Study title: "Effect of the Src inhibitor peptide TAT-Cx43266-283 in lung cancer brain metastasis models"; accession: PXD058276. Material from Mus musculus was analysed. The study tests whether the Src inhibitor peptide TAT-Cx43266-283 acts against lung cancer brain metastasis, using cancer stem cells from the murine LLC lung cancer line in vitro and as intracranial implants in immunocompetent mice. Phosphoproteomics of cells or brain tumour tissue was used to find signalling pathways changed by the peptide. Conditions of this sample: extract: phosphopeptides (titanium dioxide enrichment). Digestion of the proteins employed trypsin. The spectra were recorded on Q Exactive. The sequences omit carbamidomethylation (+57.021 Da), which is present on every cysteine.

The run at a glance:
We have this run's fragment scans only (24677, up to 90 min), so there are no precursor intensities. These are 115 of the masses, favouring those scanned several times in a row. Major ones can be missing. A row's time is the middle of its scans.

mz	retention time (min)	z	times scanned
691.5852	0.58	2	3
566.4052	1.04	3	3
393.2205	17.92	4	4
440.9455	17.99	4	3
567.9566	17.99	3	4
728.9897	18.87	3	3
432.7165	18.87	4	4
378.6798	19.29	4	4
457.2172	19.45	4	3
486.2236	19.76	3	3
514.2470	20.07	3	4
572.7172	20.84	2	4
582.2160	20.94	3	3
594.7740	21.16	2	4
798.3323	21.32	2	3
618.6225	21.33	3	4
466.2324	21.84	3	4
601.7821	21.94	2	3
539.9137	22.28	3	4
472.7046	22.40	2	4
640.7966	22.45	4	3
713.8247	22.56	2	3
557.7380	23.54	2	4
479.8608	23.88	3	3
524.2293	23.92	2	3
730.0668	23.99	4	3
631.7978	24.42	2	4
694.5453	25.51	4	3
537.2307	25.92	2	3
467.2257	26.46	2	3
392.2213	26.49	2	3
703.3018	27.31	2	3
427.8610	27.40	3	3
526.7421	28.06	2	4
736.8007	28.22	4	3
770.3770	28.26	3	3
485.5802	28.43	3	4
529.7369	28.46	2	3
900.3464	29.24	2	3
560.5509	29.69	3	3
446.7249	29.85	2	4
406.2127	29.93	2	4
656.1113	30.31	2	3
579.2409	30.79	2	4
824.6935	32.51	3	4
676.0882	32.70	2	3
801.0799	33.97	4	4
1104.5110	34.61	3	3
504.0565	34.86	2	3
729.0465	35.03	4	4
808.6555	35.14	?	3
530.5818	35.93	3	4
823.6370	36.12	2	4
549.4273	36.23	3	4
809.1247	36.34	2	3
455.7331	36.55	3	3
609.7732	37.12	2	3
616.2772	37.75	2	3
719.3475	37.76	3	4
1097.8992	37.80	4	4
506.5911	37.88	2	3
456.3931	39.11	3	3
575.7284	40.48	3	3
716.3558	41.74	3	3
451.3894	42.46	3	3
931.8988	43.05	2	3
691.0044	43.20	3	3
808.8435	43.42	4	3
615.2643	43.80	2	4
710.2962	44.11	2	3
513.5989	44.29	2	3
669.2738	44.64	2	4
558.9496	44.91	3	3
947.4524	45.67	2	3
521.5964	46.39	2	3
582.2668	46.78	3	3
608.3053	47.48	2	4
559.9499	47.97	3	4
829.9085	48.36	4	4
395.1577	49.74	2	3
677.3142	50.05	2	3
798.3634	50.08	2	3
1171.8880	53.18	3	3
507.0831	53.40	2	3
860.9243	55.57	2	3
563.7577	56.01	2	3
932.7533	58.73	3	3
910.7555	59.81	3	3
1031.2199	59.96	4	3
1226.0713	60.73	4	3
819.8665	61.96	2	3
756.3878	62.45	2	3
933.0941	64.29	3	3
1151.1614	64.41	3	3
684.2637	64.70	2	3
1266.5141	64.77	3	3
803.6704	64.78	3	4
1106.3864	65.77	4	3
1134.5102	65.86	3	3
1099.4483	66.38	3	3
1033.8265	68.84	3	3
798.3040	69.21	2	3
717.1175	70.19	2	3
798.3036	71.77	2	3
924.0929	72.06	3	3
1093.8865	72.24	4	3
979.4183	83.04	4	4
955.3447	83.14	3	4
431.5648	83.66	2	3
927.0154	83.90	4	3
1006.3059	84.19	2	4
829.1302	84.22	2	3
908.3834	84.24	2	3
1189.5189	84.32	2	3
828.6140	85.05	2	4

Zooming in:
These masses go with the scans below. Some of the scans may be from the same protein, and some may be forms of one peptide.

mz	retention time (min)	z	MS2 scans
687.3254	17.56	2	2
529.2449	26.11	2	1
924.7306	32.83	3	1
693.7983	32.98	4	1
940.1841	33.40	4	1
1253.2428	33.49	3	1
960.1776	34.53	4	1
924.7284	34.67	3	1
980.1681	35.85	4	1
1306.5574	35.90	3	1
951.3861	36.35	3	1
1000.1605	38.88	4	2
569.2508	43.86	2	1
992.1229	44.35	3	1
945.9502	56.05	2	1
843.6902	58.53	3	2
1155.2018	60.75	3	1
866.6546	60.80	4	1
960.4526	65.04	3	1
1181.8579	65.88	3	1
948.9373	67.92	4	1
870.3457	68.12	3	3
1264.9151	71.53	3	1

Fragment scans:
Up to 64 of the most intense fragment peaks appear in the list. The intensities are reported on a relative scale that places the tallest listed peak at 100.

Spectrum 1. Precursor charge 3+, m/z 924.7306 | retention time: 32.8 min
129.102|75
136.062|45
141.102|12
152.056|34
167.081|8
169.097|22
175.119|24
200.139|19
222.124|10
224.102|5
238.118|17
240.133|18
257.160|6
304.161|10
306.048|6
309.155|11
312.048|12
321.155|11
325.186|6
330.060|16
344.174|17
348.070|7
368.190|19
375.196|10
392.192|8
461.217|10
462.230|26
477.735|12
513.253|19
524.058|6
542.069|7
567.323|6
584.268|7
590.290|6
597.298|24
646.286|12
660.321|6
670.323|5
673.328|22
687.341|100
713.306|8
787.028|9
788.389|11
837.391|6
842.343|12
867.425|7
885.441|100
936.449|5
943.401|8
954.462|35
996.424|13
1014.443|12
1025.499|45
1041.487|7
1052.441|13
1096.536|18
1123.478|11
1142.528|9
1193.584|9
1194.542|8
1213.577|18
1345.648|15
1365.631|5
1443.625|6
Candidates, best first:
1. AKPAAQSEEETATS(+79.97)PAAS(+79.97)PTPQSAER - 90%
2. AKPAAQSEEETAT(+79.97)SPAAS(+79.97)PTPQSAER - 5%
The fragments leave the site open.
Protein: Eukaryotic translation initiation factor 3 subunit B (Eif3b, Q8JZQ9)
Ions assigned, taking the likeliest candidate: {"int PA-CO": 141.102, "int PA": 169.097, "y1": 175.119, "b2": 200.139, "int PAA": 240.133, "y2": 304.161, "y6++": 344.174, "int PAAQ": 368.190, "y3": 375.196, "y4": 462.230, "y9-H3PO4++": 477.735, "y10-H3PO4++": 513.253, "b6": 567.323, "int PAAQSE": 584.268, "y5": 590.290, "y12-H3PO4++": 597.298, "y12++": 646.286, "y6": 687.341, "y7": 788.389, "y8-H2O": 867.425, "y8": 885.441, "y9-H3PO4": 954.462, "y10-H3PO4": 1025.499, "b10": 1041.487, "y9": 1052.441, "y11-H3PO4": 1096.536, "y10": 1123.478, "b11": 1142.528, "y12-H3PO4": 1193.584, "b12": 1213.577}

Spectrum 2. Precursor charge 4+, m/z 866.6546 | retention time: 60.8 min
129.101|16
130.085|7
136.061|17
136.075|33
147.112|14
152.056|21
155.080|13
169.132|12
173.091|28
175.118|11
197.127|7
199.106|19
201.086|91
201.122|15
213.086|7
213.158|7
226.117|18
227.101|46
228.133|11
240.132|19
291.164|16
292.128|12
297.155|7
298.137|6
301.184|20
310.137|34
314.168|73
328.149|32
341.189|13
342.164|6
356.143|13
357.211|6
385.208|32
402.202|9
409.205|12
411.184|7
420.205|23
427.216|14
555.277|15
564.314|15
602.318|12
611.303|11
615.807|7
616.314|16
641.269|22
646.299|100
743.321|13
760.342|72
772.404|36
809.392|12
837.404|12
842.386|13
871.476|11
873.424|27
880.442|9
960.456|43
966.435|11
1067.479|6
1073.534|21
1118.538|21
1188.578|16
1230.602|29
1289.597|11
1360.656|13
Candidates, best first:
1. AELAPETTET(+79.97)PVETPETVQATDLSLNPEEGSK - 50%
2. AELAPETTETPVET(+79.97)PETVQATDLSLNPEEGSK - 20%
3. AELAPETT(+79.97)ETPVETPETVQATDLSLNPEEGSK - 10%
4. AELAPET(+79.97)TETPVETPETVQATDLSLNPEEGSK - 10%
5. none of these - 10%
The fragments leave the site open.
Protein: Proline-rich transmembrane protein 2 (Prrt2, E9PUL5)
Ions assigned, taking the likeliest candidate: {"y1-H2O": 129.101, "y1-NH3": 130.085, "y1": 147.112, "int PV-CO": 169.132, "a2": 173.091, "int PV": 197.127, "int TP": 199.106, "b2": 201.086, "int TV": 201.122, "int PE": 227.101, "int VQ": 228.133, "y3": 291.164, "int APE": 298.137, "int PET-H2O": 310.137, "b3": 314.168, "int PET": 328.149, "int PEE": 356.143, "a4": 357.211, "b4": 385.208, "y4": 420.205, "int PVET": 427.216, "int PETVQ": 555.277, "b6": 611.303, "y6": 646.299, "y7-NH3": 743.321, "y7": 760.342, "y8": 873.424, "y9": 960.456, "y10": 1073.534, "y13": 1360.656}

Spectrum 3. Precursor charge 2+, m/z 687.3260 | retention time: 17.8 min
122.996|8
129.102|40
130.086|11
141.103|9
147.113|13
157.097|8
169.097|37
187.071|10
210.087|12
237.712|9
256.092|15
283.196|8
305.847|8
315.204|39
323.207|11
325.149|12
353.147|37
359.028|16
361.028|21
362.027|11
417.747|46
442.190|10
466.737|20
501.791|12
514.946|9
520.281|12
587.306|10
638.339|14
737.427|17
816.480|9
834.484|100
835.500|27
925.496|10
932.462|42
Candidates, best first:
1. EGSPAPPKQS(+79.97)PAK - 99%
Protein: Protein mono-ADP-ribosyltransferase PARP14 (Parp14, Q2EMV9)
Ions assigned: {"y1-H2O": 129.102, "y1-NH3": 130.086, "int PA-CO": 141.103, "y1": 147.113, "int PA": 169.097, "b2": 187.071, "b3-H2O": 256.092, "y3": 315.204, "int PPK": 323.207, "b4-H2O": 353.147, "y8-H3PO4++": 417.747, "b5": 442.190, "y8++": 466.737, "y10-H3PO4++": 501.791, "precursor-H3PO4++": 638.339, "y7-H3PO4": 737.427, "y8-H3PO4": 834.484, "y8": 932.462}

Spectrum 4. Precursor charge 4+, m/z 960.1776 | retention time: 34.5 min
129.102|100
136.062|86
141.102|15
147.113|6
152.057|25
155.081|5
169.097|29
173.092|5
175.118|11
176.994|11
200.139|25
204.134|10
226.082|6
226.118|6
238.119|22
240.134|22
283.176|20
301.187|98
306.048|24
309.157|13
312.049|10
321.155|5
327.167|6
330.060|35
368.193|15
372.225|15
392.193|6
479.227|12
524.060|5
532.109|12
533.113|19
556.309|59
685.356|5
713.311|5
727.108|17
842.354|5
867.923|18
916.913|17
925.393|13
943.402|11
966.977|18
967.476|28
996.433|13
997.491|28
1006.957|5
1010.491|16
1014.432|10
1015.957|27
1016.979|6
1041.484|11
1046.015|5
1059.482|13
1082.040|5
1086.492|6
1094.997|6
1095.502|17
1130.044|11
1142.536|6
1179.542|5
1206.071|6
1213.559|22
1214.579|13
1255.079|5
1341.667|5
Against scan 1, this peptide measures about 1065.51 Da heavier. The peaks in common include scan 1's b2, b10, b11 and b12.
Candidates, best first:
1. AKPAAQSEEETATS(+79.97)PAASPTPQSAERS(+79.97)PSQEPSAPGK - 70%
2. AKPAAQSEEETATS(+79.97)PAASPTPQS(+79.97)AERSPSQEPSAPGK - 15%
3. none of these - 15%
The fragments leave the site open.
Protein: Eukaryotic translation initiation factor 3 subunit B (Eif3b, Q8JZQ9)
Ions assigned, taking the likeliest candidate: {"y1-H2O": 129.102, "y1": 147.113, "b2": 200.139, "y2": 204.134, "int APG": 226.118, "int PAA": 240.134, "y3-H2O": 283.176, "y3": 301.187, "int TPQ-H2O": 309.157, "int TPQ": 327.167, "int PAAQ": 368.193, "y4": 372.225, "y6": 556.309, "y7": 685.356, "y17-H3PO4++": 867.923, "y17++": 916.913, "y19-H3PO4++": 966.977, "y19-H3PO4++ M+1": 967.476, "y10": 997.491, "y19-H2O++": 1006.957, "y20-H3PO4++": 1010.491, "y19++": 1015.957, "b10": 1041.484, "y21-H3PO4++": 1046.015, "y20++": 1059.482, "y21-NH3++": 1086.492, "y21++": 1094.997, "y23-H3PO4++": 1130.044, "b11": 1142.536, "b12": 1213.559}

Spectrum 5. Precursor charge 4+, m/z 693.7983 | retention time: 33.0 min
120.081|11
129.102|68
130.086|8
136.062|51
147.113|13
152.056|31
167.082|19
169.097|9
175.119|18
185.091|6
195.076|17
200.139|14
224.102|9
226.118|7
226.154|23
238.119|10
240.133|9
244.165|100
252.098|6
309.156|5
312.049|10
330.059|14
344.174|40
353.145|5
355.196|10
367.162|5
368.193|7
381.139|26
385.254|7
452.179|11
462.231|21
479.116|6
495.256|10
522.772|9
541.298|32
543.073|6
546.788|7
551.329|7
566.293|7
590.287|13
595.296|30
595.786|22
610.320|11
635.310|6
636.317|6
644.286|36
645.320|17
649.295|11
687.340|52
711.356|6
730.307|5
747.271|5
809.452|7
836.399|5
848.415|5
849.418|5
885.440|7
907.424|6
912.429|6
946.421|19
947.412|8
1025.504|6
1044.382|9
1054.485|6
Same neutral mass as scan 1, at another charge and at about the same time. Recurring here: scan 1's b2, y1, y4, y5, y6, y6++ and y8.
Candidates, best first:
1. AKPAAQSEEETATS(+79.97)PAAS(+79.97)PTPQSAER - 55%
2. AKPAAQSEEETAT(+79.97)SPAAS(+79.97)PTPQSAER - 10%
3. AKPAAQSEEET(+79.97)ATSPAAS(+79.97)PTPQSAER - 10%
4. AKPAAQSEEET(+79.97)ATS(+79.97)PAASPTPQSAER - 5%
5. none of these - 20%
The fragments leave the site open.
Protein: Eukaryotic translation initiation factor 3 subunit B (Eif3b, Q8JZQ9), if the peptide is right
Ions assigned, taking the likeliest candidate: {"y1": 175.119, "b2": 200.139, "int PAA": 240.133, "y6++": 344.174, "int PAAQ": 368.193, "y4": 462.231, "y5": 590.287, "b13-NH3++": 649.295, "y6": 687.340, "y8": 885.440, "y10-H3PO4": 1025.504}

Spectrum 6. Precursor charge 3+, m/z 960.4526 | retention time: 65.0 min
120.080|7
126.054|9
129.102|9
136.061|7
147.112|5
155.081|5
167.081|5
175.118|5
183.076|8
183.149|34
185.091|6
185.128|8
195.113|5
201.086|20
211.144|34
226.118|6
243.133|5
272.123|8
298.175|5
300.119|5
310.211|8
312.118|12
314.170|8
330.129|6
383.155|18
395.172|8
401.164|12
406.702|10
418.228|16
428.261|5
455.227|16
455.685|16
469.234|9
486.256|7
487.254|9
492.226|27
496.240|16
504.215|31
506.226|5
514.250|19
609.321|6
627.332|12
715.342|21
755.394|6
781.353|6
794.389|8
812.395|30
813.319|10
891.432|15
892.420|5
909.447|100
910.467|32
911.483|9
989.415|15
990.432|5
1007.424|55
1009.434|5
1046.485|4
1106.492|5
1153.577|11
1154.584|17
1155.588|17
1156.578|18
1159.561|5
Candidates, best first:
1. EAEALLQSM(+15.99)GLTTDSPIVPPPMS(+79.97)PSSK - 99%
Protein: Cytoplasmic dynein 1 intermediate chain 2 (Dync1i2, O88487)
Ions assigned: {"y1-H2O": 129.102, "y1": 147.112, "int SP-H2O": 167.081, "b2-H2O": 183.076, "int PI-CO": 183.149, "int SP": 185.091, "int AL": 185.128, "int PP": 195.113, "b2": 201.086, "int PI": 211.144, "int AEA": 272.123, "int SPI": 298.175, "int DSP": 300.119, "int PIV": 310.211, "b3-H2O": 312.118, "int EAL": 314.170, "b3": 330.129, "b4-H2O": 383.155, "b4": 401.164, "y8-H3PO4++": 406.702, "y4": 418.228, "y9-H3PO4++": 455.227, "y8++": 455.685, "a5": 486.256, "y5-H3PO4": 487.254, "b5-H2O": 496.240, "y9++": 504.215, "b5": 514.250, "b6-H2O": 609.321, "b6": 627.332, "y7-H3PO4": 715.342, "b7": 755.394, "y8-H3PO4": 812.395, "y7": 813.319, "y9-H3PO4": 909.447, "y9-H2O": 989.415, "y9": 1007.424, "b10": 1046.485, "y10": 1106.492, "b11": 1159.561}

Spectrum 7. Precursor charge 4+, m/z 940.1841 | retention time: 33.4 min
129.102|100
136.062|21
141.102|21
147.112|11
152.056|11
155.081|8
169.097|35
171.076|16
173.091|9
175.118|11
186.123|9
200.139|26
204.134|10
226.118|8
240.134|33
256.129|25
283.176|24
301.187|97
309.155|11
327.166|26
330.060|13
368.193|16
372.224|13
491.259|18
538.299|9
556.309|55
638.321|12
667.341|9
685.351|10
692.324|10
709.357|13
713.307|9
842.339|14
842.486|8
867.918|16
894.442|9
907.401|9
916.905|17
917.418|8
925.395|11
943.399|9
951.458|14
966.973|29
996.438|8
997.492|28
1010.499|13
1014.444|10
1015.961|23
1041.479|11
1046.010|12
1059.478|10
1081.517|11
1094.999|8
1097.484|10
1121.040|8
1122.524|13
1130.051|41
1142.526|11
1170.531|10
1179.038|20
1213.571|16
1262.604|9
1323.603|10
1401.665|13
Against scan 1, this peptide measures about 985.54 Da heavier. The peaks in common include scan 1's b2, b10, b11 and b12.
Candidates, best first:
1. AKPAAQSEEETATSPAASPTPQSAERS(+79.97)PSQEPSAPGK - 70%
2. AKPAAQSEEETATSPAASPTPQS(+79.97)AERSPSQEPSAPGK - 15%
The fragments leave the site open.
Protein: Eukaryotic translation initiation factor 3 subunit B (Eif3b, Q8JZQ9)
Ions assigned, taking the likeliest candidate: {"y1-H2O": 129.102, "int PA-CO": 141.102, "y1": 147.112, "int PG": 155.081, "int PA": 169.097, "int TA": 173.091, "y2-H2O": 186.123, "b2": 200.139, "y2": 204.134, "int PQ": 226.118, "int PAA": 240.134, "int SPA": 256.129, "y3-H2O": 283.176, "y3": 301.187, "int TPQ-H2O": 309.155, "int TPQ": 327.166, "int PAAQ": 368.193, "y4": 372.224, "y6-H2O": 538.299, "y6": 556.309, "y7-H2O": 667.341, "y7": 685.351, "b14-H2O++": 692.324, "y17-H3PO4++": 867.918, "y17++": 916.905, "y19-H3PO4++": 966.973, "y10": 997.492, "y20-H3PO4++": 1010.499, "y19++": 1015.961, "b10": 1041.479, "y21-H3PO4++": 1046.010, "y20++": 1059.478, "y22-H3PO4++": 1081.517, "y21++": 1094.999, "y23-H3PO4++": 1130.051, "b11": 1142.526, "y23-NH3++": 1170.531, "y23++": 1179.038, "b12": 1213.571}
Probable co-eluting peptide: DVGGNNGGSGNGGGAAFSQTR, 2+, precursor 940.42. Ions: y1 175.118, y4 491.259, y5 638.321, y6 709.357, y9 894.442, y10 951.458, y12 1122.524, y15 1323.603

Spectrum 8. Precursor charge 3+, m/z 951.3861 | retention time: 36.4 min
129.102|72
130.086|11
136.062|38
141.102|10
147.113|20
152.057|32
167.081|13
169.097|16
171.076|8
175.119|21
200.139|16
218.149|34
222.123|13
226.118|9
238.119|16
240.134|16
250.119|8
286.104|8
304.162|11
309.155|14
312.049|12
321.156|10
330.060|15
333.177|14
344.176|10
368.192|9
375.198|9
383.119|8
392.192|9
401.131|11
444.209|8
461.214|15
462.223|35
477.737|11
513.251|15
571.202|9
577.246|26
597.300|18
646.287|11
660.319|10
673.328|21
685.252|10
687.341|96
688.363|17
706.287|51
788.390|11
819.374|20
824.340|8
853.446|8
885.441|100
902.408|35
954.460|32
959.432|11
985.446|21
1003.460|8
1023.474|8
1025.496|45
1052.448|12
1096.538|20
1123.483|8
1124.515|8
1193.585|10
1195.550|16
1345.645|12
Compared with scan 1, this peptide measures about 79.97 Da heavier. The peaks in common include scan 1's y3, y6, y6++, y7, y8, y9, y10 and y12++.
Candidates, best first:
1. AKPAAQS(+79.97)EEETATS(+79.97)PAAS(+79.97)PTPQSAER - 80%
2. AKPAAQS(+79.97)EEETAT(+79.97)SPAAS(+79.97)PTPQSAER - 5%
3. AKPAAQSEEET(+79.97)ATS(+79.97)PAAS(+79.97)PTPQSAER - 5%
The fragments leave the site open.
Protein: Eukaryotic translation initiation factor 3 subunit B (Eif3b, Q8JZQ9)
Ions assigned, taking the likeliest candidate: {"int PA-CO": 141.102, "int PA": 169.097, "y1": 175.119, "b2": 200.139, "int PQ": 226.118, "int PAA": 240.134, "y2": 304.162, "y6++": 344.176, "int PAAQ": 368.192, "y3": 375.198, "y9-H3PO4++": 477.737, "y10-H3PO4++": 513.251, "y12-H3PO4++": 597.300, "y12++": 646.287, "y6": 687.341, "y7": 788.390, "y8": 885.441, "y9-H3PO4": 954.460, "b10-H3PO4": 1023.474, "y10-H3PO4": 1025.496, "y9": 1052.448, "y11-H3PO4": 1096.538, "y10": 1123.483, "b11-H3PO4": 1124.515, "y12-H3PO4": 1193.585, "b12-H3PO4": 1195.550}

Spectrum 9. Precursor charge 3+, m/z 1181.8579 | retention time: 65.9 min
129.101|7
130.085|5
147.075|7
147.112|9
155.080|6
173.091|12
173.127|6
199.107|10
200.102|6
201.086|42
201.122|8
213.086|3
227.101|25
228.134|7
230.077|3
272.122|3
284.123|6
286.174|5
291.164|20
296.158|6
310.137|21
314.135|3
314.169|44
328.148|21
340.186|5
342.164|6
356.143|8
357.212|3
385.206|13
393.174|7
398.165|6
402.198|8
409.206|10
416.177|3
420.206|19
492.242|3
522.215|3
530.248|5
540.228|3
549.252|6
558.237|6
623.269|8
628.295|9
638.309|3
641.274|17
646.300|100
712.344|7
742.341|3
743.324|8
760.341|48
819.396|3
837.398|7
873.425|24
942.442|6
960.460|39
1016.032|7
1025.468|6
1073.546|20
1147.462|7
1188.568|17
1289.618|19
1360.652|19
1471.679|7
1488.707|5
Candidates, best first:
1. AELAPETTET(+79.97)PVET(+79.97)PETVQATDLSLNPEEGSK - 70%
2. AELAPETT(+79.97)ETPVET(+79.97)PETVQATDLSLNPEEGSK - 10%
3. AELAPETTETPVET(+79.97)PET(+79.97)VQATDLSLNPEEGSK - 10%
4. AELAPETTET(+79.97)PVETPET(+79.97)VQATDLSLNPEEGSK - 10%
The fragments leave the site open.
Protein: Proline-rich transmembrane protein 2 (Prrt2, E9PUL5)
Ions assigned, taking the likeliest candidate: {"y1-H2O": 129.101, "y1-NH3": 130.085, "y1": 147.112, "a2": 173.091, "int TV-CO": 173.127, "int PE-CO": 199.107, "int QA": 200.102, "b2": 201.086, "int TV": 201.122, "int PE": 227.101, "int VQ": 228.134, "a3": 286.174, "y3": 291.164, "b3-H2O": 296.158, "int PET-H2O": 310.137, "b3": 314.169, "int PET": 328.148, "int PEE": 356.143, "a4": 357.212, "b4": 385.206, "y4-H2O": 402.198, "int QATD": 416.177, "y4": 420.206, "y5": 549.252, "int PETTE": 558.237, "y6-H2O": 628.295, "y6": 646.300, "b7": 712.344, "y7-NH3": 743.324, "y7": 760.341, "y8": 873.425, "b9": 942.442, "y9": 960.460, "b10-H3PO4": 1025.468, "y10": 1073.546, "y11": 1188.568, "y12": 1289.618, "y13": 1360.652, "y14-NH3": 1471.679, "y14": 1488.707}

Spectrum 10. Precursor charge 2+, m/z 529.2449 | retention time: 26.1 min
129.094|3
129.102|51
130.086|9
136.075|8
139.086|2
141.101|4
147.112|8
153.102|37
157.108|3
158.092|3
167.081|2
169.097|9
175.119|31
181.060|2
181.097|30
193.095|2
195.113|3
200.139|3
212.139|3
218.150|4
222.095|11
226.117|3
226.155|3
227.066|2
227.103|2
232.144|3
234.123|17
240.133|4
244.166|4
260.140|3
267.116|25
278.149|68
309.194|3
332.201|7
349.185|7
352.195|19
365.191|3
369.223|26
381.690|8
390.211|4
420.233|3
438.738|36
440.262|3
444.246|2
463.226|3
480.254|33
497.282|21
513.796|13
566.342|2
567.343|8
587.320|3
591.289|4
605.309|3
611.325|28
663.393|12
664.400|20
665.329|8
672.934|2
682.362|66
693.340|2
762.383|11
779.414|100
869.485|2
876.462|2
Candidates, best first:
1. T(+79.97)PPANGAPPR - 99%
Protein: Proline-rich transmembrane protein 2 (Prrt2, E9PUL5)
Ions assigned: {"int PA-CO": 141.101, "y1-H2O": 157.108, "y1-NH3": 158.092, "int PA": 169.097, "y1": 175.119, "b2-H3PO4": 181.097, "int PP": 195.113, "int GAP": 226.117, "b3-H3PO4": 278.149, "b4-H3PO4": 349.185, "y3-NH3": 352.195, "y3": 369.223, "y8++": 390.211, "y9++": 438.738, "y4": 440.262, "b5-H3PO4": 463.226, "precursor-H3PO4++": 480.254, "y5": 497.282, "b7-H3PO4": 591.289, "y6": 611.325, "y7": 682.362, "y8-NH3": 762.383, "y8": 779.414, "y9": 876.462}

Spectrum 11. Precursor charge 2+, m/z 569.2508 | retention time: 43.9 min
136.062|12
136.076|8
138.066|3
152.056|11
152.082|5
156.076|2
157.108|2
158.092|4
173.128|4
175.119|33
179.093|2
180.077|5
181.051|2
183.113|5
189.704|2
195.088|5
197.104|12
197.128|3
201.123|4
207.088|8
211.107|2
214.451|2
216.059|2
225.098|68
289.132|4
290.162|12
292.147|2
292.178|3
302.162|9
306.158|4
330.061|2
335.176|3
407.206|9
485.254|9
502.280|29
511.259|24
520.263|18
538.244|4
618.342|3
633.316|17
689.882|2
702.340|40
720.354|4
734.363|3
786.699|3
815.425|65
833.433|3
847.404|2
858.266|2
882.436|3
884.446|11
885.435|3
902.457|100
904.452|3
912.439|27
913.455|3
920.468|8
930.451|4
Candidates, best first:
1. HSIS(+79.97)MPVMR - 98%
Protein: Tumor protein D54 (Tpd52l2, Q9CYZ2)
Ions assigned: {"y1-H2O": 157.108, "y1-NH3": 158.092, "int SI-CO": 173.128, "y1": 175.119, "int SI-H2O": 183.113, "a2": 197.104, "int PV": 197.128, "int SI": 201.123, "b2-H2O": 207.088, "b2": 225.098, "y2-NH3": 289.132, "y2": 306.158, "b4-H3PO4": 407.206, "y4-NH3": 485.254, "y4": 502.280, "precursor-H3PO4++": 520.263, "b5-H3PO4": 538.244, "y5": 633.316, "y6-H3PO4": 702.340, "b7-H3PO4": 734.363, "y7-H3PO4": 815.425, "y8-H3PO4": 902.457}

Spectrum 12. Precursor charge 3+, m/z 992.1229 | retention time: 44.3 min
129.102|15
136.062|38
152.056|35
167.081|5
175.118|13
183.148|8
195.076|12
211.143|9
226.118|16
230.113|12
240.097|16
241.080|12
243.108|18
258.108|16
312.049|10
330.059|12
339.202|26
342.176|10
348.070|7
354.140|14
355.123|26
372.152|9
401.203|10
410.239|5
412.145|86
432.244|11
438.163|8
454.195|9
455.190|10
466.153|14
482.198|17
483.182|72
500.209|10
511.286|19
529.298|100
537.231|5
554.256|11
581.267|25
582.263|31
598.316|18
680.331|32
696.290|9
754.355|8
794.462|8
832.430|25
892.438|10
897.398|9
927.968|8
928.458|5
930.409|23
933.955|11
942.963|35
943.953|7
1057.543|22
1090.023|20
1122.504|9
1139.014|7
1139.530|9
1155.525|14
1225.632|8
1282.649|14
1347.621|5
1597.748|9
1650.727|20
Candidates, best first:
1. QENGAVVPLQAGDGEEGPAPQPHS(+79.97)PPSTK - 90%
Protein: Proline-rich transmembrane protein 2 (Prrt2, E9PUL5)
Ions assigned: {"y1-H2O": 129.102, "int PL-CO": 183.148, "int PL": 211.143, "int PQ": 226.118, "a2": 230.113, "b2-H2O": 240.097, "b2-NH3": 241.080, "int NGA": 243.108, "b2": 258.108, "int PLQ": 339.202, "int NGAV": 342.176, "b3-H2O": 354.140, "b3-NH3": 355.123, "b3": 372.152, "int PLQA": 410.239, "b4-NH3": 412.145, "y4": 432.244, "b5-H2O": 482.198, "b5-NH3": 483.182, "b5": 500.209, "y5-H2O": 511.286, "y5": 529.298, "b6-H2O": 581.267, "y6-H3PO4": 598.316, "b7-H2O": 680.331, "y6": 696.290, "y8-H3PO4": 832.430, "y8": 930.409, "y10-H3PO4": 1057.543, "y22-H3PO4++": 1090.023, "y22++": 1139.014, "y10": 1155.525, "y12-H3PO4": 1225.632, "y13-H3PO4": 1282.649, "y16-H3PO4": 1597.748}

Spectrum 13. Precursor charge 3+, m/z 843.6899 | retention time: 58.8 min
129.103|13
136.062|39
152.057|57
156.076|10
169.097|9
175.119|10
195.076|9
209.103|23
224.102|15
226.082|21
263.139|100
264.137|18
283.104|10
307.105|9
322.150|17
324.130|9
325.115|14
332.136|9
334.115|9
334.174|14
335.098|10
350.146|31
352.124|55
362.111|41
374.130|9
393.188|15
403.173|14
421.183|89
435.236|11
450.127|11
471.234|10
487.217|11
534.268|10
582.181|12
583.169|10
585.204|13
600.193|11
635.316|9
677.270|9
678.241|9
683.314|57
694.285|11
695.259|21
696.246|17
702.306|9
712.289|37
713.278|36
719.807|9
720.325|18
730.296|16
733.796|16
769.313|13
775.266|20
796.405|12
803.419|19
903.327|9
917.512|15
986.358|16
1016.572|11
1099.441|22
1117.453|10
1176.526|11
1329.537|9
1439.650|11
Candidates, best first:
1. ENGSDNLPPS(+79.97)PGSGDQTLPDHAPF - 60%
2. ENGSDNLPPSPGSGDQT(+79.97)LPDHAPF - 15%
3. ENGSDNLPPSPGS(+79.97)GDQTLPDHAPF - 10%
The fragments leave the site open.
Protein: Tumor protein D54 (Tpd52l2, Q9CYZ2)
Ions assigned, taking the likeliest candidate: {"b2-H2O": 226.082, "y2": 263.139, "b3-H2O": 283.104, "int DHA": 324.130, "y3": 334.174, "int PDH": 350.146, "int PPS(+79.97)": 362.111, "int NGSD": 374.130, "int PDHA": 421.183, "y4": 471.234, "b6-NH3": 600.193, "y6": 683.314, "a7": 702.306, "b7-H2O": 712.289, "b7-NH3": 713.278, "b7": 730.296, "y7": 796.405}

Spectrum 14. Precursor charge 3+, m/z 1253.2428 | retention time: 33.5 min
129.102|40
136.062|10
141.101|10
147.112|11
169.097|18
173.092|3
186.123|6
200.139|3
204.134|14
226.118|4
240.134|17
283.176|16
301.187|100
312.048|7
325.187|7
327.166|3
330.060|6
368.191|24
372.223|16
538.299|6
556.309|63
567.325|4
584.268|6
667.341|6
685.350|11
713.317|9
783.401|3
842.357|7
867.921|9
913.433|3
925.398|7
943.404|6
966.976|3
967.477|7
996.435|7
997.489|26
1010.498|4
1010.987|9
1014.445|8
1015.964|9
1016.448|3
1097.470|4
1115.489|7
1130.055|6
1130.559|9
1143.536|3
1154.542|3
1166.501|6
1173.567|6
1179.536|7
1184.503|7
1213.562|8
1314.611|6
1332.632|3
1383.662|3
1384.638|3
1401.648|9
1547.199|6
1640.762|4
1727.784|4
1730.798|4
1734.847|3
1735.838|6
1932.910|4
Against scan 1, the neutral mass is about 985.54 Da heavier. The peaks in common include scan 1's b2, b6 and b12.
Candidates, best first:
1. AKPAAQSEEETATSPAASPTPQSAERS(+79.97)PSQEPSAPGK - 75%
2. AKPAAQSEEETATSPAASPTPQS(+79.97)AERSPSQEPSAPGK - 15%
3. none of these - 10%
The fragments leave the site open.
Protein: Eukaryotic translation initiation factor 3 subunit B (Eif3b, Q8JZQ9)
Ions assigned, taking the likeliest candidate: {"y1-H2O": 129.102, "int PA-CO": 141.101, "y1": 147.112, "int PA": 169.097, "int TA": 173.092, "y2-H2O": 186.123, "b2": 200.139, "y2": 204.134, "int PQ": 226.118, "int PAA": 240.134, "y3-H2O": 283.176, "y3": 301.187, "int TPQ": 327.166, "int PAAQ": 368.191, "y4": 372.223, "y6-H2O": 538.299, "y6": 556.309, "b6": 567.325, "int PAAQSE": 584.268, "y7-H2O": 667.341, "y7": 685.350, "b8": 783.401, "y17-H3PO4++": 867.921, "y19-H3PO4++": 966.976, "y19-H3PO4++ M+1": 967.477, "y10": 997.489, "y20-H3PO4++": 1010.498, "y19++": 1015.964, "y23-H3PO4++": 1130.055, "y23-H3PO4++ M+1": 1130.559, "y24-H3PO4++": 1173.567, "b12": 1213.562, "b13": 1314.611, "b14-NH3": 1384.638, "b14": 1401.648, "y31-H3PO4++": 1547.199, "b17": 1640.762, "b18": 1727.784, "y35-H3PO4++": 1730.798, "y17-H3PO4": 1734.847, "y17-H3PO4 M+1": 1735.838, "y19-H3PO4": 1932.910}

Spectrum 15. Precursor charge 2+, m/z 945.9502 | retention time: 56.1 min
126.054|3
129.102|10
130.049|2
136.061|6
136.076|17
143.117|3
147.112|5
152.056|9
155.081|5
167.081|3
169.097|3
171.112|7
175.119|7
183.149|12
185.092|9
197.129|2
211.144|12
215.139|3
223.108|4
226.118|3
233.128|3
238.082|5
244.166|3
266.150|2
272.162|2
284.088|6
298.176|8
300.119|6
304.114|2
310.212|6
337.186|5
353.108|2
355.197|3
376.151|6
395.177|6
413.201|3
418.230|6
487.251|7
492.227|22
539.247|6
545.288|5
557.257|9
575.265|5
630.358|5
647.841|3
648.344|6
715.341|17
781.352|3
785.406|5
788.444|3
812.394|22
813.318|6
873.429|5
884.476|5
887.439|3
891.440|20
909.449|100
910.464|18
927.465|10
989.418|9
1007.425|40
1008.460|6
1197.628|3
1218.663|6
Against scan 6, the neutral mass is about 988.45 Da lighter. Recurring here: scan 6's y1, y4, y7 and y9. Shifted by that mass: that scan's b11 to 171.112 (b2 here).
Candidates, best first:
1. GLTTDSPIVPPPMS(+79.97)PSSK - 98%
Protein: Cytoplasmic dynein 1 intermediate chain 2 (Dync1i2, O88487)
Ions assigned: {"y1-H2O": 129.102, "a2": 143.117, "y1": 147.112, "int SP-H2O": 167.081, "b2": 171.112, "int PI-CO": 183.149, "int SP": 185.092, "int VP": 197.129, "int PI": 211.144, "int LT": 215.139, "a3": 244.166, "b3": 272.162, "int SPI": 298.176, "int DSP": 300.119, "int TDS": 304.114, "int PIV": 310.212, "b4-H2O": 355.197, "int DSPI": 413.201, "y4": 418.230, "y5-H3PO4": 487.251, "b6-H2O": 557.257, "b6": 575.265, "y7-H3PO4": 715.341, "b8": 785.406, "y8-H3PO4": 812.394, "y7": 813.318, "b9": 884.476, "y9-H3PO4": 909.449, "y9-H2O": 989.418, "y9": 1007.425, "y12-H3PO4": 1218.663}

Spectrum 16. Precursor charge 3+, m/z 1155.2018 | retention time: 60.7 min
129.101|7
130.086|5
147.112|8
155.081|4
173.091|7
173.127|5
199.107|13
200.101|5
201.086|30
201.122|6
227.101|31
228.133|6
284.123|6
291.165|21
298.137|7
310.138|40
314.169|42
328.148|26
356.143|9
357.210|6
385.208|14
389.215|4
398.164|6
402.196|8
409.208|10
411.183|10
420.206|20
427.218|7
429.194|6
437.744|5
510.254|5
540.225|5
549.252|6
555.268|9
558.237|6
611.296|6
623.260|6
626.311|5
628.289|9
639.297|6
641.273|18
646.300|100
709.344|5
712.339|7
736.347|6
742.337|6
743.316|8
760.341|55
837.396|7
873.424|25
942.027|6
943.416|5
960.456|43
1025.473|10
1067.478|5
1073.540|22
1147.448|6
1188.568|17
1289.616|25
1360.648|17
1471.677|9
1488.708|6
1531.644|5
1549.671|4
Candidates, best first:
1. AELAPETTET(+79.97)PVETPETVQATDLSLNPEEGSK - 65%
2. AELAPETTETPVET(+79.97)PETVQATDLSLNPEEGSK - 15%
3. AELAPETT(+79.97)ETPVETPETVQATDLSLNPEEGSK - 15%
The fragments leave the site open.
Protein: Proline-rich transmembrane protein 2 (Prrt2, E9PUL5)
Ions assigned, taking the likeliest candidate: {"y1-H2O": 129.101, "y1-NH3": 130.086, "y1": 147.112, "a2": 173.091, "int TV-CO": 173.127, "int TP": 199.107, "int QA": 200.101, "b2": 201.086, "int TV": 201.122, "int PE": 227.101, "int VQ": 228.133, "y3": 291.165, "int APE": 298.137, "int PET-H2O": 310.138, "b3": 314.169, "int PET": 328.148, "int PEE": 356.143, "a4": 357.210, "b4": 385.208, "y4-H2O": 402.196, "y4": 420.206, "int PVET": 427.218, "int PETT": 429.194, "y5": 549.252, "int PETTE": 558.237, "b6": 611.296, "int PETVQA": 626.311, "y6-H2O": 628.289, "y6": 646.300, "y14-NH3++": 736.347, "y7-H2O": 742.337, "y7-NH3": 743.316, "y7": 760.341, "y8": 873.424, "y9": 960.456, "b10-H3PO4": 1025.473, "y10": 1073.540, "y11": 1188.568, "y12": 1289.616, "y13": 1360.648, "y14-NH3": 1471.677, "y14": 1488.708, "b14-H2O": 1531.644}

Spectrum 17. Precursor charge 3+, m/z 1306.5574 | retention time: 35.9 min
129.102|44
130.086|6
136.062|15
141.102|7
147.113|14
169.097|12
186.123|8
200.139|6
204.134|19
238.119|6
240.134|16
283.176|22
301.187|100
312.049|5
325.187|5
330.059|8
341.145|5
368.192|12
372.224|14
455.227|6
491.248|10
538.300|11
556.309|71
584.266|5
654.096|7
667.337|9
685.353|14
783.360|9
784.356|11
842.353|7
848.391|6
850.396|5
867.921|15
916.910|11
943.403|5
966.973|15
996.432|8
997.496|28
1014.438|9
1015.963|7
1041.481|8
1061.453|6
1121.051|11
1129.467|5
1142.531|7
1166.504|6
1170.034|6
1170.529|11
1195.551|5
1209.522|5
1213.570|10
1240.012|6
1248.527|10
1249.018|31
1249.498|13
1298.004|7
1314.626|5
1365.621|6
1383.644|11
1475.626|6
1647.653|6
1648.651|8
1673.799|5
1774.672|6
Against scan 1, this peptide measures about 1145.48 Da heavier. Recurring here: scan 1's b2, b10, b11 and b12. Moved by the same mass, divided by the ion's charge: that scan's y6++ to 916.910 (y17++ here).
Candidates, best first:
1. AKPAAQSEEETATS(+79.97)PAAS(+79.97)PTPQSAERS(+79.97)PSQEPSAPGK - 75%
2. AKPAAQSEEETATS(+79.97)PAAS(+79.97)PTPQS(+79.97)AERSPSQEPSAPGK - 10%
3. none of these - 15%
The fragments leave the site open.
Protein: Eukaryotic translation initiation factor 3 subunit B (Eif3b, Q8JZQ9)
Ions assigned, taking the likeliest candidate: {"y1-H2O": 129.102, "y1-NH3": 130.086, "int PA-CO": 141.102, "y1": 147.113, "int PA": 169.097, "y2-H2O": 186.123, "b2": 200.139, "y2": 204.134, "int PAA": 240.134, "y3-H2O": 283.176, "y3": 301.187, "int PAAQ": 368.192, "y4": 372.224, "int PAAQS": 455.227, "y6-H2O": 538.300, "y6": 556.309, "int PAAQSE": 584.266, "y7-H2O": 667.337, "y7": 685.353, "y17-H3PO4++": 867.921, "y17++": 916.910, "y19-H3PO4++": 966.973, "y10": 997.496, "y19++": 1015.963, "b10": 1041.481, "b11": 1142.531, "y23-H3PO4++": 1170.034, "y23-H3PO4++ M+1": 1170.529, "b12-H2O": 1195.551, "b12": 1213.570, "b13": 1314.626, "b14-H3PO4": 1383.644}

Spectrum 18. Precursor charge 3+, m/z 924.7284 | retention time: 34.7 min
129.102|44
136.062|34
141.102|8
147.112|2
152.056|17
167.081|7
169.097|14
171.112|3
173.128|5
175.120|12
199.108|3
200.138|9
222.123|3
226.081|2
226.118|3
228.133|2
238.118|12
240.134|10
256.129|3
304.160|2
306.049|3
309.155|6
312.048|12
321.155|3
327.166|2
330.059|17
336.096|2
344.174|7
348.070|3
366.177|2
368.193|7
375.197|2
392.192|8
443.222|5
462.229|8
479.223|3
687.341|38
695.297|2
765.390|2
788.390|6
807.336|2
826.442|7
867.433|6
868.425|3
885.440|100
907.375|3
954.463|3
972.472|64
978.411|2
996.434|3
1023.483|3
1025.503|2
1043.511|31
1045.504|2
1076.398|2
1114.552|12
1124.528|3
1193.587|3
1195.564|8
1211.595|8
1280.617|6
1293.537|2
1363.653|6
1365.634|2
The same precursor as scan 1, but 2 min later. A modification may sit on another residue here, which would move the fragments between the two sites. Shared peaks include that scan's y1, y2, y3, y4, y6, y6++, y7 and y8.
Candidates, best first:
1. AKPAAQS(+79.97)EEETATS(+79.97)PAASPTPQSAER - 85%
2. AKPAAQSEEET(+79.97)ATS(+79.97)PAASPTPQSAER - 10%
The fragments leave the site open.
Protein: Eukaryotic translation initiation factor 3 subunit B (Eif3b, Q8JZQ9)
Ions assigned, taking the likeliest candidate: {"int PA-CO": 141.102, "int PA": 169.097, "int PT-CO": 171.112, "y1": 175.120, "int PT": 199.108, "b2": 200.138, "int PQ": 226.118, "int ASP-H2O": 238.118, "int PAA": 240.134, "int ASP": 256.129, "y2": 304.160, "int TPQ-H2O": 309.155, "int TPQ": 327.166, "int S(+79.97)PA": 336.096, "y6++": 344.174, "int PAAQ": 368.193, "y3": 375.197, "y8++": 443.222, "y4": 462.229, "y6": 687.341, "b8-H3PO4": 765.390, "y7": 788.390, "y8-H2O": 867.433, "y8-NH3": 868.425, "y8": 885.440, "y9-H2O": 954.463, "y9": 972.472, "b10-H3PO4": 1023.483, "y10-H2O": 1025.503, "y10": 1043.511, "y11": 1114.552, "b11-H3PO4": 1124.528, "y12-H2O": 1193.587, "b12-H3PO4": 1195.564, "y12": 1211.595, "y13-H3PO4": 1280.617, "b12": 1293.537}

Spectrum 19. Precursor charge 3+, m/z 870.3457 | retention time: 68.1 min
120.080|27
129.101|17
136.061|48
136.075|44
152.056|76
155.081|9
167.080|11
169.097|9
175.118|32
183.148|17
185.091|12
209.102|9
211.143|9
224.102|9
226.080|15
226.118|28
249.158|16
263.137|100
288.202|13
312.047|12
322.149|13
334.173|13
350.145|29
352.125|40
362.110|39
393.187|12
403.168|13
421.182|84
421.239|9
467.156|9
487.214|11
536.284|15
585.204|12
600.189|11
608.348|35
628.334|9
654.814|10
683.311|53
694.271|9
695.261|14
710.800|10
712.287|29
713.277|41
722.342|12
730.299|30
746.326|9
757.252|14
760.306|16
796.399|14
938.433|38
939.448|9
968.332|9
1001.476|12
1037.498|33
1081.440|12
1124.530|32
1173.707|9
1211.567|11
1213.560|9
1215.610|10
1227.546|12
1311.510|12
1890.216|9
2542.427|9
Candidates, best first:
1. ENGSDNLPPS(+79.97)PGSGDQT(+79.97)LPDHAPF - 30%
2. ENGSDNLPPS(+79.97)PGS(+79.97)GDQTLPDHAPF - 25%
3. none of these - 45%
The fragments leave the site open.
Protein: Tumor protein D54 (Tpd52l2, Q9CYZ2), if the peptide is right
Ions assigned, taking the likeliest candidate: {"Imm-F": 120.080, "b2-H2O": 226.080, "y2": 263.137, "y3": 334.173, "int PDH": 350.145, "int PPS(+79.97)": 362.110, "int PDHA": 421.182, "b6-NH3": 600.189, "y6": 683.311, "b7-H2O": 712.287, "b7-NH3": 713.277, "b7": 730.299, "y7": 796.399}

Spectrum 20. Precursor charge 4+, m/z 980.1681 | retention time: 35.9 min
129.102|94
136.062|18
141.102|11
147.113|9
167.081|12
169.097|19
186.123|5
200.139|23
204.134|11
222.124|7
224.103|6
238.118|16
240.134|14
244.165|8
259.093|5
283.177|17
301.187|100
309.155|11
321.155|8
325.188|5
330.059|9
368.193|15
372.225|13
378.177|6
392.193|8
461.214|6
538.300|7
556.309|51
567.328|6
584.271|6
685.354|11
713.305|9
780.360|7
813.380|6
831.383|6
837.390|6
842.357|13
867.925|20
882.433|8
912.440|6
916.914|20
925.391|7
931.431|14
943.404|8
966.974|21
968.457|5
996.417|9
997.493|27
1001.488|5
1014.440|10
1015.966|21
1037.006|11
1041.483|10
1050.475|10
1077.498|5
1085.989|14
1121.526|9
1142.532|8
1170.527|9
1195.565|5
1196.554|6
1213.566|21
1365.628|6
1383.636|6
Relative to scan 1, this peptide measures about 1145.47 Da heavier. The peaks in common include that scan's b2, b6, b10, b11 and b12. Shifted by that mass, divided by the ion's charge: that scan's y6++ to 916.914 (y17++ here).
Candidates, best first:
1. AKPAAQSEEETATS(+79.97)PAAS(+79.97)PTPQSAERS(+79.97)PSQEPSAPGK - 75%
2. AKPAAQSEEETATS(+79.97)PAAS(+79.97)PTPQS(+79.97)AERSPSQEPSAPGK - 15%
The fragments leave the site open.
Protein: Eukaryotic translation initiation factor 3 subunit B (Eif3b, Q8JZQ9)
Ions assigned, taking the likeliest candidate: {"y1-H2O": 129.102, "int PA-CO": 141.102, "y1": 147.113, "int PA": 169.097, "y2-H2O": 186.123, "b2": 200.139, "y2": 204.134, "int PAA": 240.134, "int EE": 259.093, "y3-H2O": 283.177, "y3": 301.187, "int PAAQ": 368.193, "y4": 372.225, "y6-H2O": 538.300, "y6": 556.309, "b6": 567.328, "int PAAQSE": 584.271, "y7": 685.354, "y17-H3PO4++": 867.925, "y9-H2O": 882.433, "b9": 912.440, "y17++": 916.914, "y19-H3PO4++": 966.974, "y10": 997.493, "y19++": 1015.966, "b10": 1041.483, "y20-H3PO4++": 1050.475, "y21-H3PO4++": 1085.989, "b11": 1142.532, "b12-H2O": 1195.565, "b12-NH3": 1196.554, "b12": 1213.566, "b14-H3PO4": 1383.636}

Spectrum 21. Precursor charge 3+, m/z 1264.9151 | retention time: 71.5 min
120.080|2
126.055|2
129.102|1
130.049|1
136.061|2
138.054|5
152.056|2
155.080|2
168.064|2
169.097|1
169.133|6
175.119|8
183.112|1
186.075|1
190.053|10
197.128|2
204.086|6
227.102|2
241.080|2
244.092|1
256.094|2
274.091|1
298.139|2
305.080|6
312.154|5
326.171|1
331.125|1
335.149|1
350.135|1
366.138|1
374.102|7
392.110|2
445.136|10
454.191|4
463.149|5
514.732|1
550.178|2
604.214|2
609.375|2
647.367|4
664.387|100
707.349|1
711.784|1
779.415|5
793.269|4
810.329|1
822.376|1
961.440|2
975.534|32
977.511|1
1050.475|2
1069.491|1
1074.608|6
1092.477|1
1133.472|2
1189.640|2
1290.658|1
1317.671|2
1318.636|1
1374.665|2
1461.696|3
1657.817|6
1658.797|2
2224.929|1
Candidates, best first:
1. (+42.01)-M(+15.99)DSASQDINLNS(+79.97)PNKGVLSDFMTDVPVDPGVVHR - 60%
2. (+42.01)-M(+15.99)DSASQDINLNSPNKGVLS(+79.97)DFMTDVPVDPGVVHR - 25%
The fragments leave the site open.
Protein: Tumor protein D54 (Tpd52l2, Q9CYZ2)
Ions assigned, taking the likeliest candidate: {"Imm-F": 120.080, "int PG": 155.080, "int VP-CO": 169.133, "y1": 175.119, "b1": 190.053, "int VP": 197.128, "b2-CH4SO": 241.080, "int QD": 244.092, "b2": 305.080, "int DVP": 312.154, "int SQD": 331.125, "int SDF": 350.135, "b3-H2O": 374.102, "b3": 392.110, "b4-H2O": 445.136, "b4": 463.149, "b5": 550.178, "y6-NH3": 647.367, "y6": 664.387, "y7": 779.415, "b7": 793.269, "y9": 975.534, "y10": 1074.608, "b10": 1133.472, "y11": 1189.640, "y12": 1290.658, "b20": 2224.929}

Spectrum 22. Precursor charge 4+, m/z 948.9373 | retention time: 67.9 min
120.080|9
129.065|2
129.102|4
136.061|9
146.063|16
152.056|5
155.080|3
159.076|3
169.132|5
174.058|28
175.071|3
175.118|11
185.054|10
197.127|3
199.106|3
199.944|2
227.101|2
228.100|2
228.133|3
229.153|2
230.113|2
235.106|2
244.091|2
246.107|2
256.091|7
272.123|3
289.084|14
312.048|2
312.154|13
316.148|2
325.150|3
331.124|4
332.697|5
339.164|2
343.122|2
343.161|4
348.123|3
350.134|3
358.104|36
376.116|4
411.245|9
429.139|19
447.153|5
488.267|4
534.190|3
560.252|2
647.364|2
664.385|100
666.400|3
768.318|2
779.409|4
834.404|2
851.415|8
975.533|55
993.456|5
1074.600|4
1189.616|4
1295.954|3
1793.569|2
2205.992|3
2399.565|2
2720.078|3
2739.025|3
Candidates, best first:
1. (+42.01)-MDSASQDINLNS(+79.97)PNKGVLSDFM(+15.99)TDVPVDPGVVHR - 65%
2. (+42.01)-MDSASQDINLNSPNKGVLS(+79.97)DFM(+15.99)TDVPVDPGVVHR - 20%
3. none of these - 15%
The fragments leave the site open.
Protein: Tumor protein D54 (Tpd52l2, Q9CYZ2)
Ions assigned, taking the likeliest candidate: {"Imm-F": 120.080, "a1": 146.063, "int PG": 155.080, "int SA": 159.076, "int VP-CO": 169.132, "b1": 174.058, "y1": 175.118, "int VP": 197.127, "int IN": 228.133, "int QD": 244.091, "int SAS": 246.107, "b2": 289.084, "int DVP": 312.154, "int LSD": 316.148, "int SQD": 331.124, "y6++": 332.697, "int DIN": 343.161, "a3": 348.123, "int SDF": 350.134, "b3-H2O": 358.104, "b3": 376.116, "y3": 411.245, "b4-H2O": 429.139, "b4": 447.153, "y9++": 488.267, "b5": 534.190, "y6-NH3": 647.364, "y6": 664.385, "y7": 779.409, "y9": 975.533, "y10": 1074.600, "y11": 1189.616}

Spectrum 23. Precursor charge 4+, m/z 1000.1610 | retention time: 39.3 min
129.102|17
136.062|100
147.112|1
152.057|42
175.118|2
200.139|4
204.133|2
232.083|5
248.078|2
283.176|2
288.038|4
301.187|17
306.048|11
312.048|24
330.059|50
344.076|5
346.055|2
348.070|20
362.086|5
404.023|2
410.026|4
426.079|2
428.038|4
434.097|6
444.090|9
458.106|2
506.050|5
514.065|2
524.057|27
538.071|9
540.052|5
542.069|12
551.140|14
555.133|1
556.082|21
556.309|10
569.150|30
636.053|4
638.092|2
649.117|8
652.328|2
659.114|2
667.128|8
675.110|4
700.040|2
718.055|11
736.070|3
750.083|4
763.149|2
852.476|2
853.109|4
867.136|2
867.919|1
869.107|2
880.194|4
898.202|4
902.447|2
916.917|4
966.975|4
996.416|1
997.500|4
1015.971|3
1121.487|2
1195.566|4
Candidates, best first:
1. AKPAAQS(+79.97)EEETATS(+79.97)PAAS(+79.97)PTPQS(+79.97)AERSPSQEPSAPGK - 45%
2. AKPAAQS(+79.97)EEETAT(+79.97)S(+79.97)PAASPTPQSAERS(+79.97)PSQEPSAPGK - 20%
3. AKPAAQSEEETAT(+79.97)S(+79.97)PAAS(+79.97)PTPQS(+79.97)AERSPSQEPSAPGK - 5%
4. none of these - 30%
The fragments leave the site open.
Protein: Eukaryotic translation initiation factor 3 subunit B (Eif3b, Q8JZQ9), if the peptide is right
Ions assigned, taking the likeliest candidate: {"y1-H2O": 129.102, "y1": 147.112, "b2": 200.139, "y2": 204.133, "y3-H2O": 283.176, "y3": 301.187, "y6": 556.309, "y17-H3PO4++": 867.919, "y17++": 916.917, "y19-H3PO4++": 966.975, "y10": 997.500, "y19++": 1015.971, "b12-H3PO4": 1195.566}

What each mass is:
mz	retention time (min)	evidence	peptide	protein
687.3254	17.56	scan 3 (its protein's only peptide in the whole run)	EGSPAPPKQS(+79.97)PAK	Parp14 (rests on one peptide)
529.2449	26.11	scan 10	T(+79.97)PPANGAPPR	Prrt2
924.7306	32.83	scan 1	AKPAAQSEEETATS(+79.97)PAAS(+79.97)PTPQSAER (site uncertain)	Eif3b
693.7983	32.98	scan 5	AKPAAQSEEETATS(+79.97)PAAS(+79.97)PTPQSAER (uncertain)	Eif3b, if the peptide is right
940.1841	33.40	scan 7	AKPAAQSEEETATSPAASPTPQSAERS(+79.97)PSQEPSAPGK (site uncertain)	Eif3b
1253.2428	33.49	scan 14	AKPAAQSEEETATSPAASPTPQSAERS(+79.97)PSQEPSAPGK (site uncertain)	Eif3b
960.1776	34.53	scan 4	AKPAAQSEEETATS(+79.97)PAASPTPQSAERS(+79.97)PSQEPSAPGK (site uncertain)	Eif3b
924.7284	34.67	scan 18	AKPAAQS(+79.97)EEETATS(+79.97)PAASPTPQSAER (site uncertain)	Eif3b
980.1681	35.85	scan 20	AKPAAQSEEETATS(+79.97)PAAS(+79.97)PTPQSAERS(+79.97)PSQEPSAPGK (site uncertain)	Eif3b
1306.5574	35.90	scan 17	AKPAAQSEEETATS(+79.97)PAAS(+79.97)PTPQSAERS(+79.97)PSQEPSAPGK (site uncertain)	Eif3b
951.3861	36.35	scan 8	AKPAAQS(+79.97)EEETATS(+79.97)PAAS(+79.97)PTPQSAER (site uncertain)	Eif3b
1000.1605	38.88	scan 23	AKPAAQS(+79.97)EEETATS(+79.97)PAAS(+79.97)PTPQS(+79.97)AERSPSQEPSAPGK (only a guess)	Eif3b, if the peptide is right
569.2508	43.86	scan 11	HSIS(+79.97)MPVMR	Tpd52l2
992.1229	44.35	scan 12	QENGAVVPLQAGDGEEGPAPQPHS(+79.97)PPSTK	Prrt2
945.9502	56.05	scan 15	GLTTDSPIVPPPMS(+79.97)PSSK	Dync1i2
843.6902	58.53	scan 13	ENGSDNLPPS(+79.97)PGSGDQTLPDHAPF (site uncertain)	Tpd52l2
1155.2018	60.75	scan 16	AELAPETTET(+79.97)PVETPETVQATDLSLNPEEGSK (site uncertain)	Prrt2
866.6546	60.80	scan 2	AELAPETTET(+79.97)PVETPETVQATDLSLNPEEGSK (site uncertain)	Prrt2
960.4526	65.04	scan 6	EAEALLQSM(+15.99)GLTTDSPIVPPPMS(+79.97)PSSK	Dync1i2
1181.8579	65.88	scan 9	AELAPETTET(+79.97)PVET(+79.97)PETVQATDLSLNPEEGSK (site uncertain)	Prrt2
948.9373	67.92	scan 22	(+42.01)-MDSASQDINLNS(+79.97)PNKGVLSDFM(+15.99)TDVPVDPGVVHR (site uncertain)	Tpd52l2
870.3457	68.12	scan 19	ENGSDNLPPS(+79.97)PGSGDQT(+79.97)LPDHAPF (only a guess)	Tpd52l2, if the peptide is right
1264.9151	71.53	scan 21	(+42.01)-M(+15.99)DSASQDINLNS(+79.97)PNKGVLSDFMTDVPVDPGVVHR (site uncertain)	Tpd52l2

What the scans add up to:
- Scans 1, 4, 7, 8, 14, 17, 18 and 20: 2 peptides of Eukaryotic translation initiation factor 3 subunit B (Eif3b, Q8JZQ9). These scans cover residues 62-98 of its 803 residues. Scans 5 and 23 may belong here too.
- Scans 2, 9, 10, 12 and 16: 3 peptides of Proline-rich transmembrane protein 2 (Prrt2, E9PUL5). These scans cover residues 65-96 and 185-223 of its 346 residues.
- Scans 6 and 15: 2 peptides of Cytoplasmic dynein 1 intermediate chain 2 (Dync1i2, O88487). These scans cover residues 59-85 of its 612 residues.
- Scans 11, 13, 21 and 22: 3 peptides of Tumor protein D54 (Tpd52l2, Q9CYZ2). These scans cover residues 1-34, 165-173 and 197-220 of its 220 residues. Scan 19 may belong here too.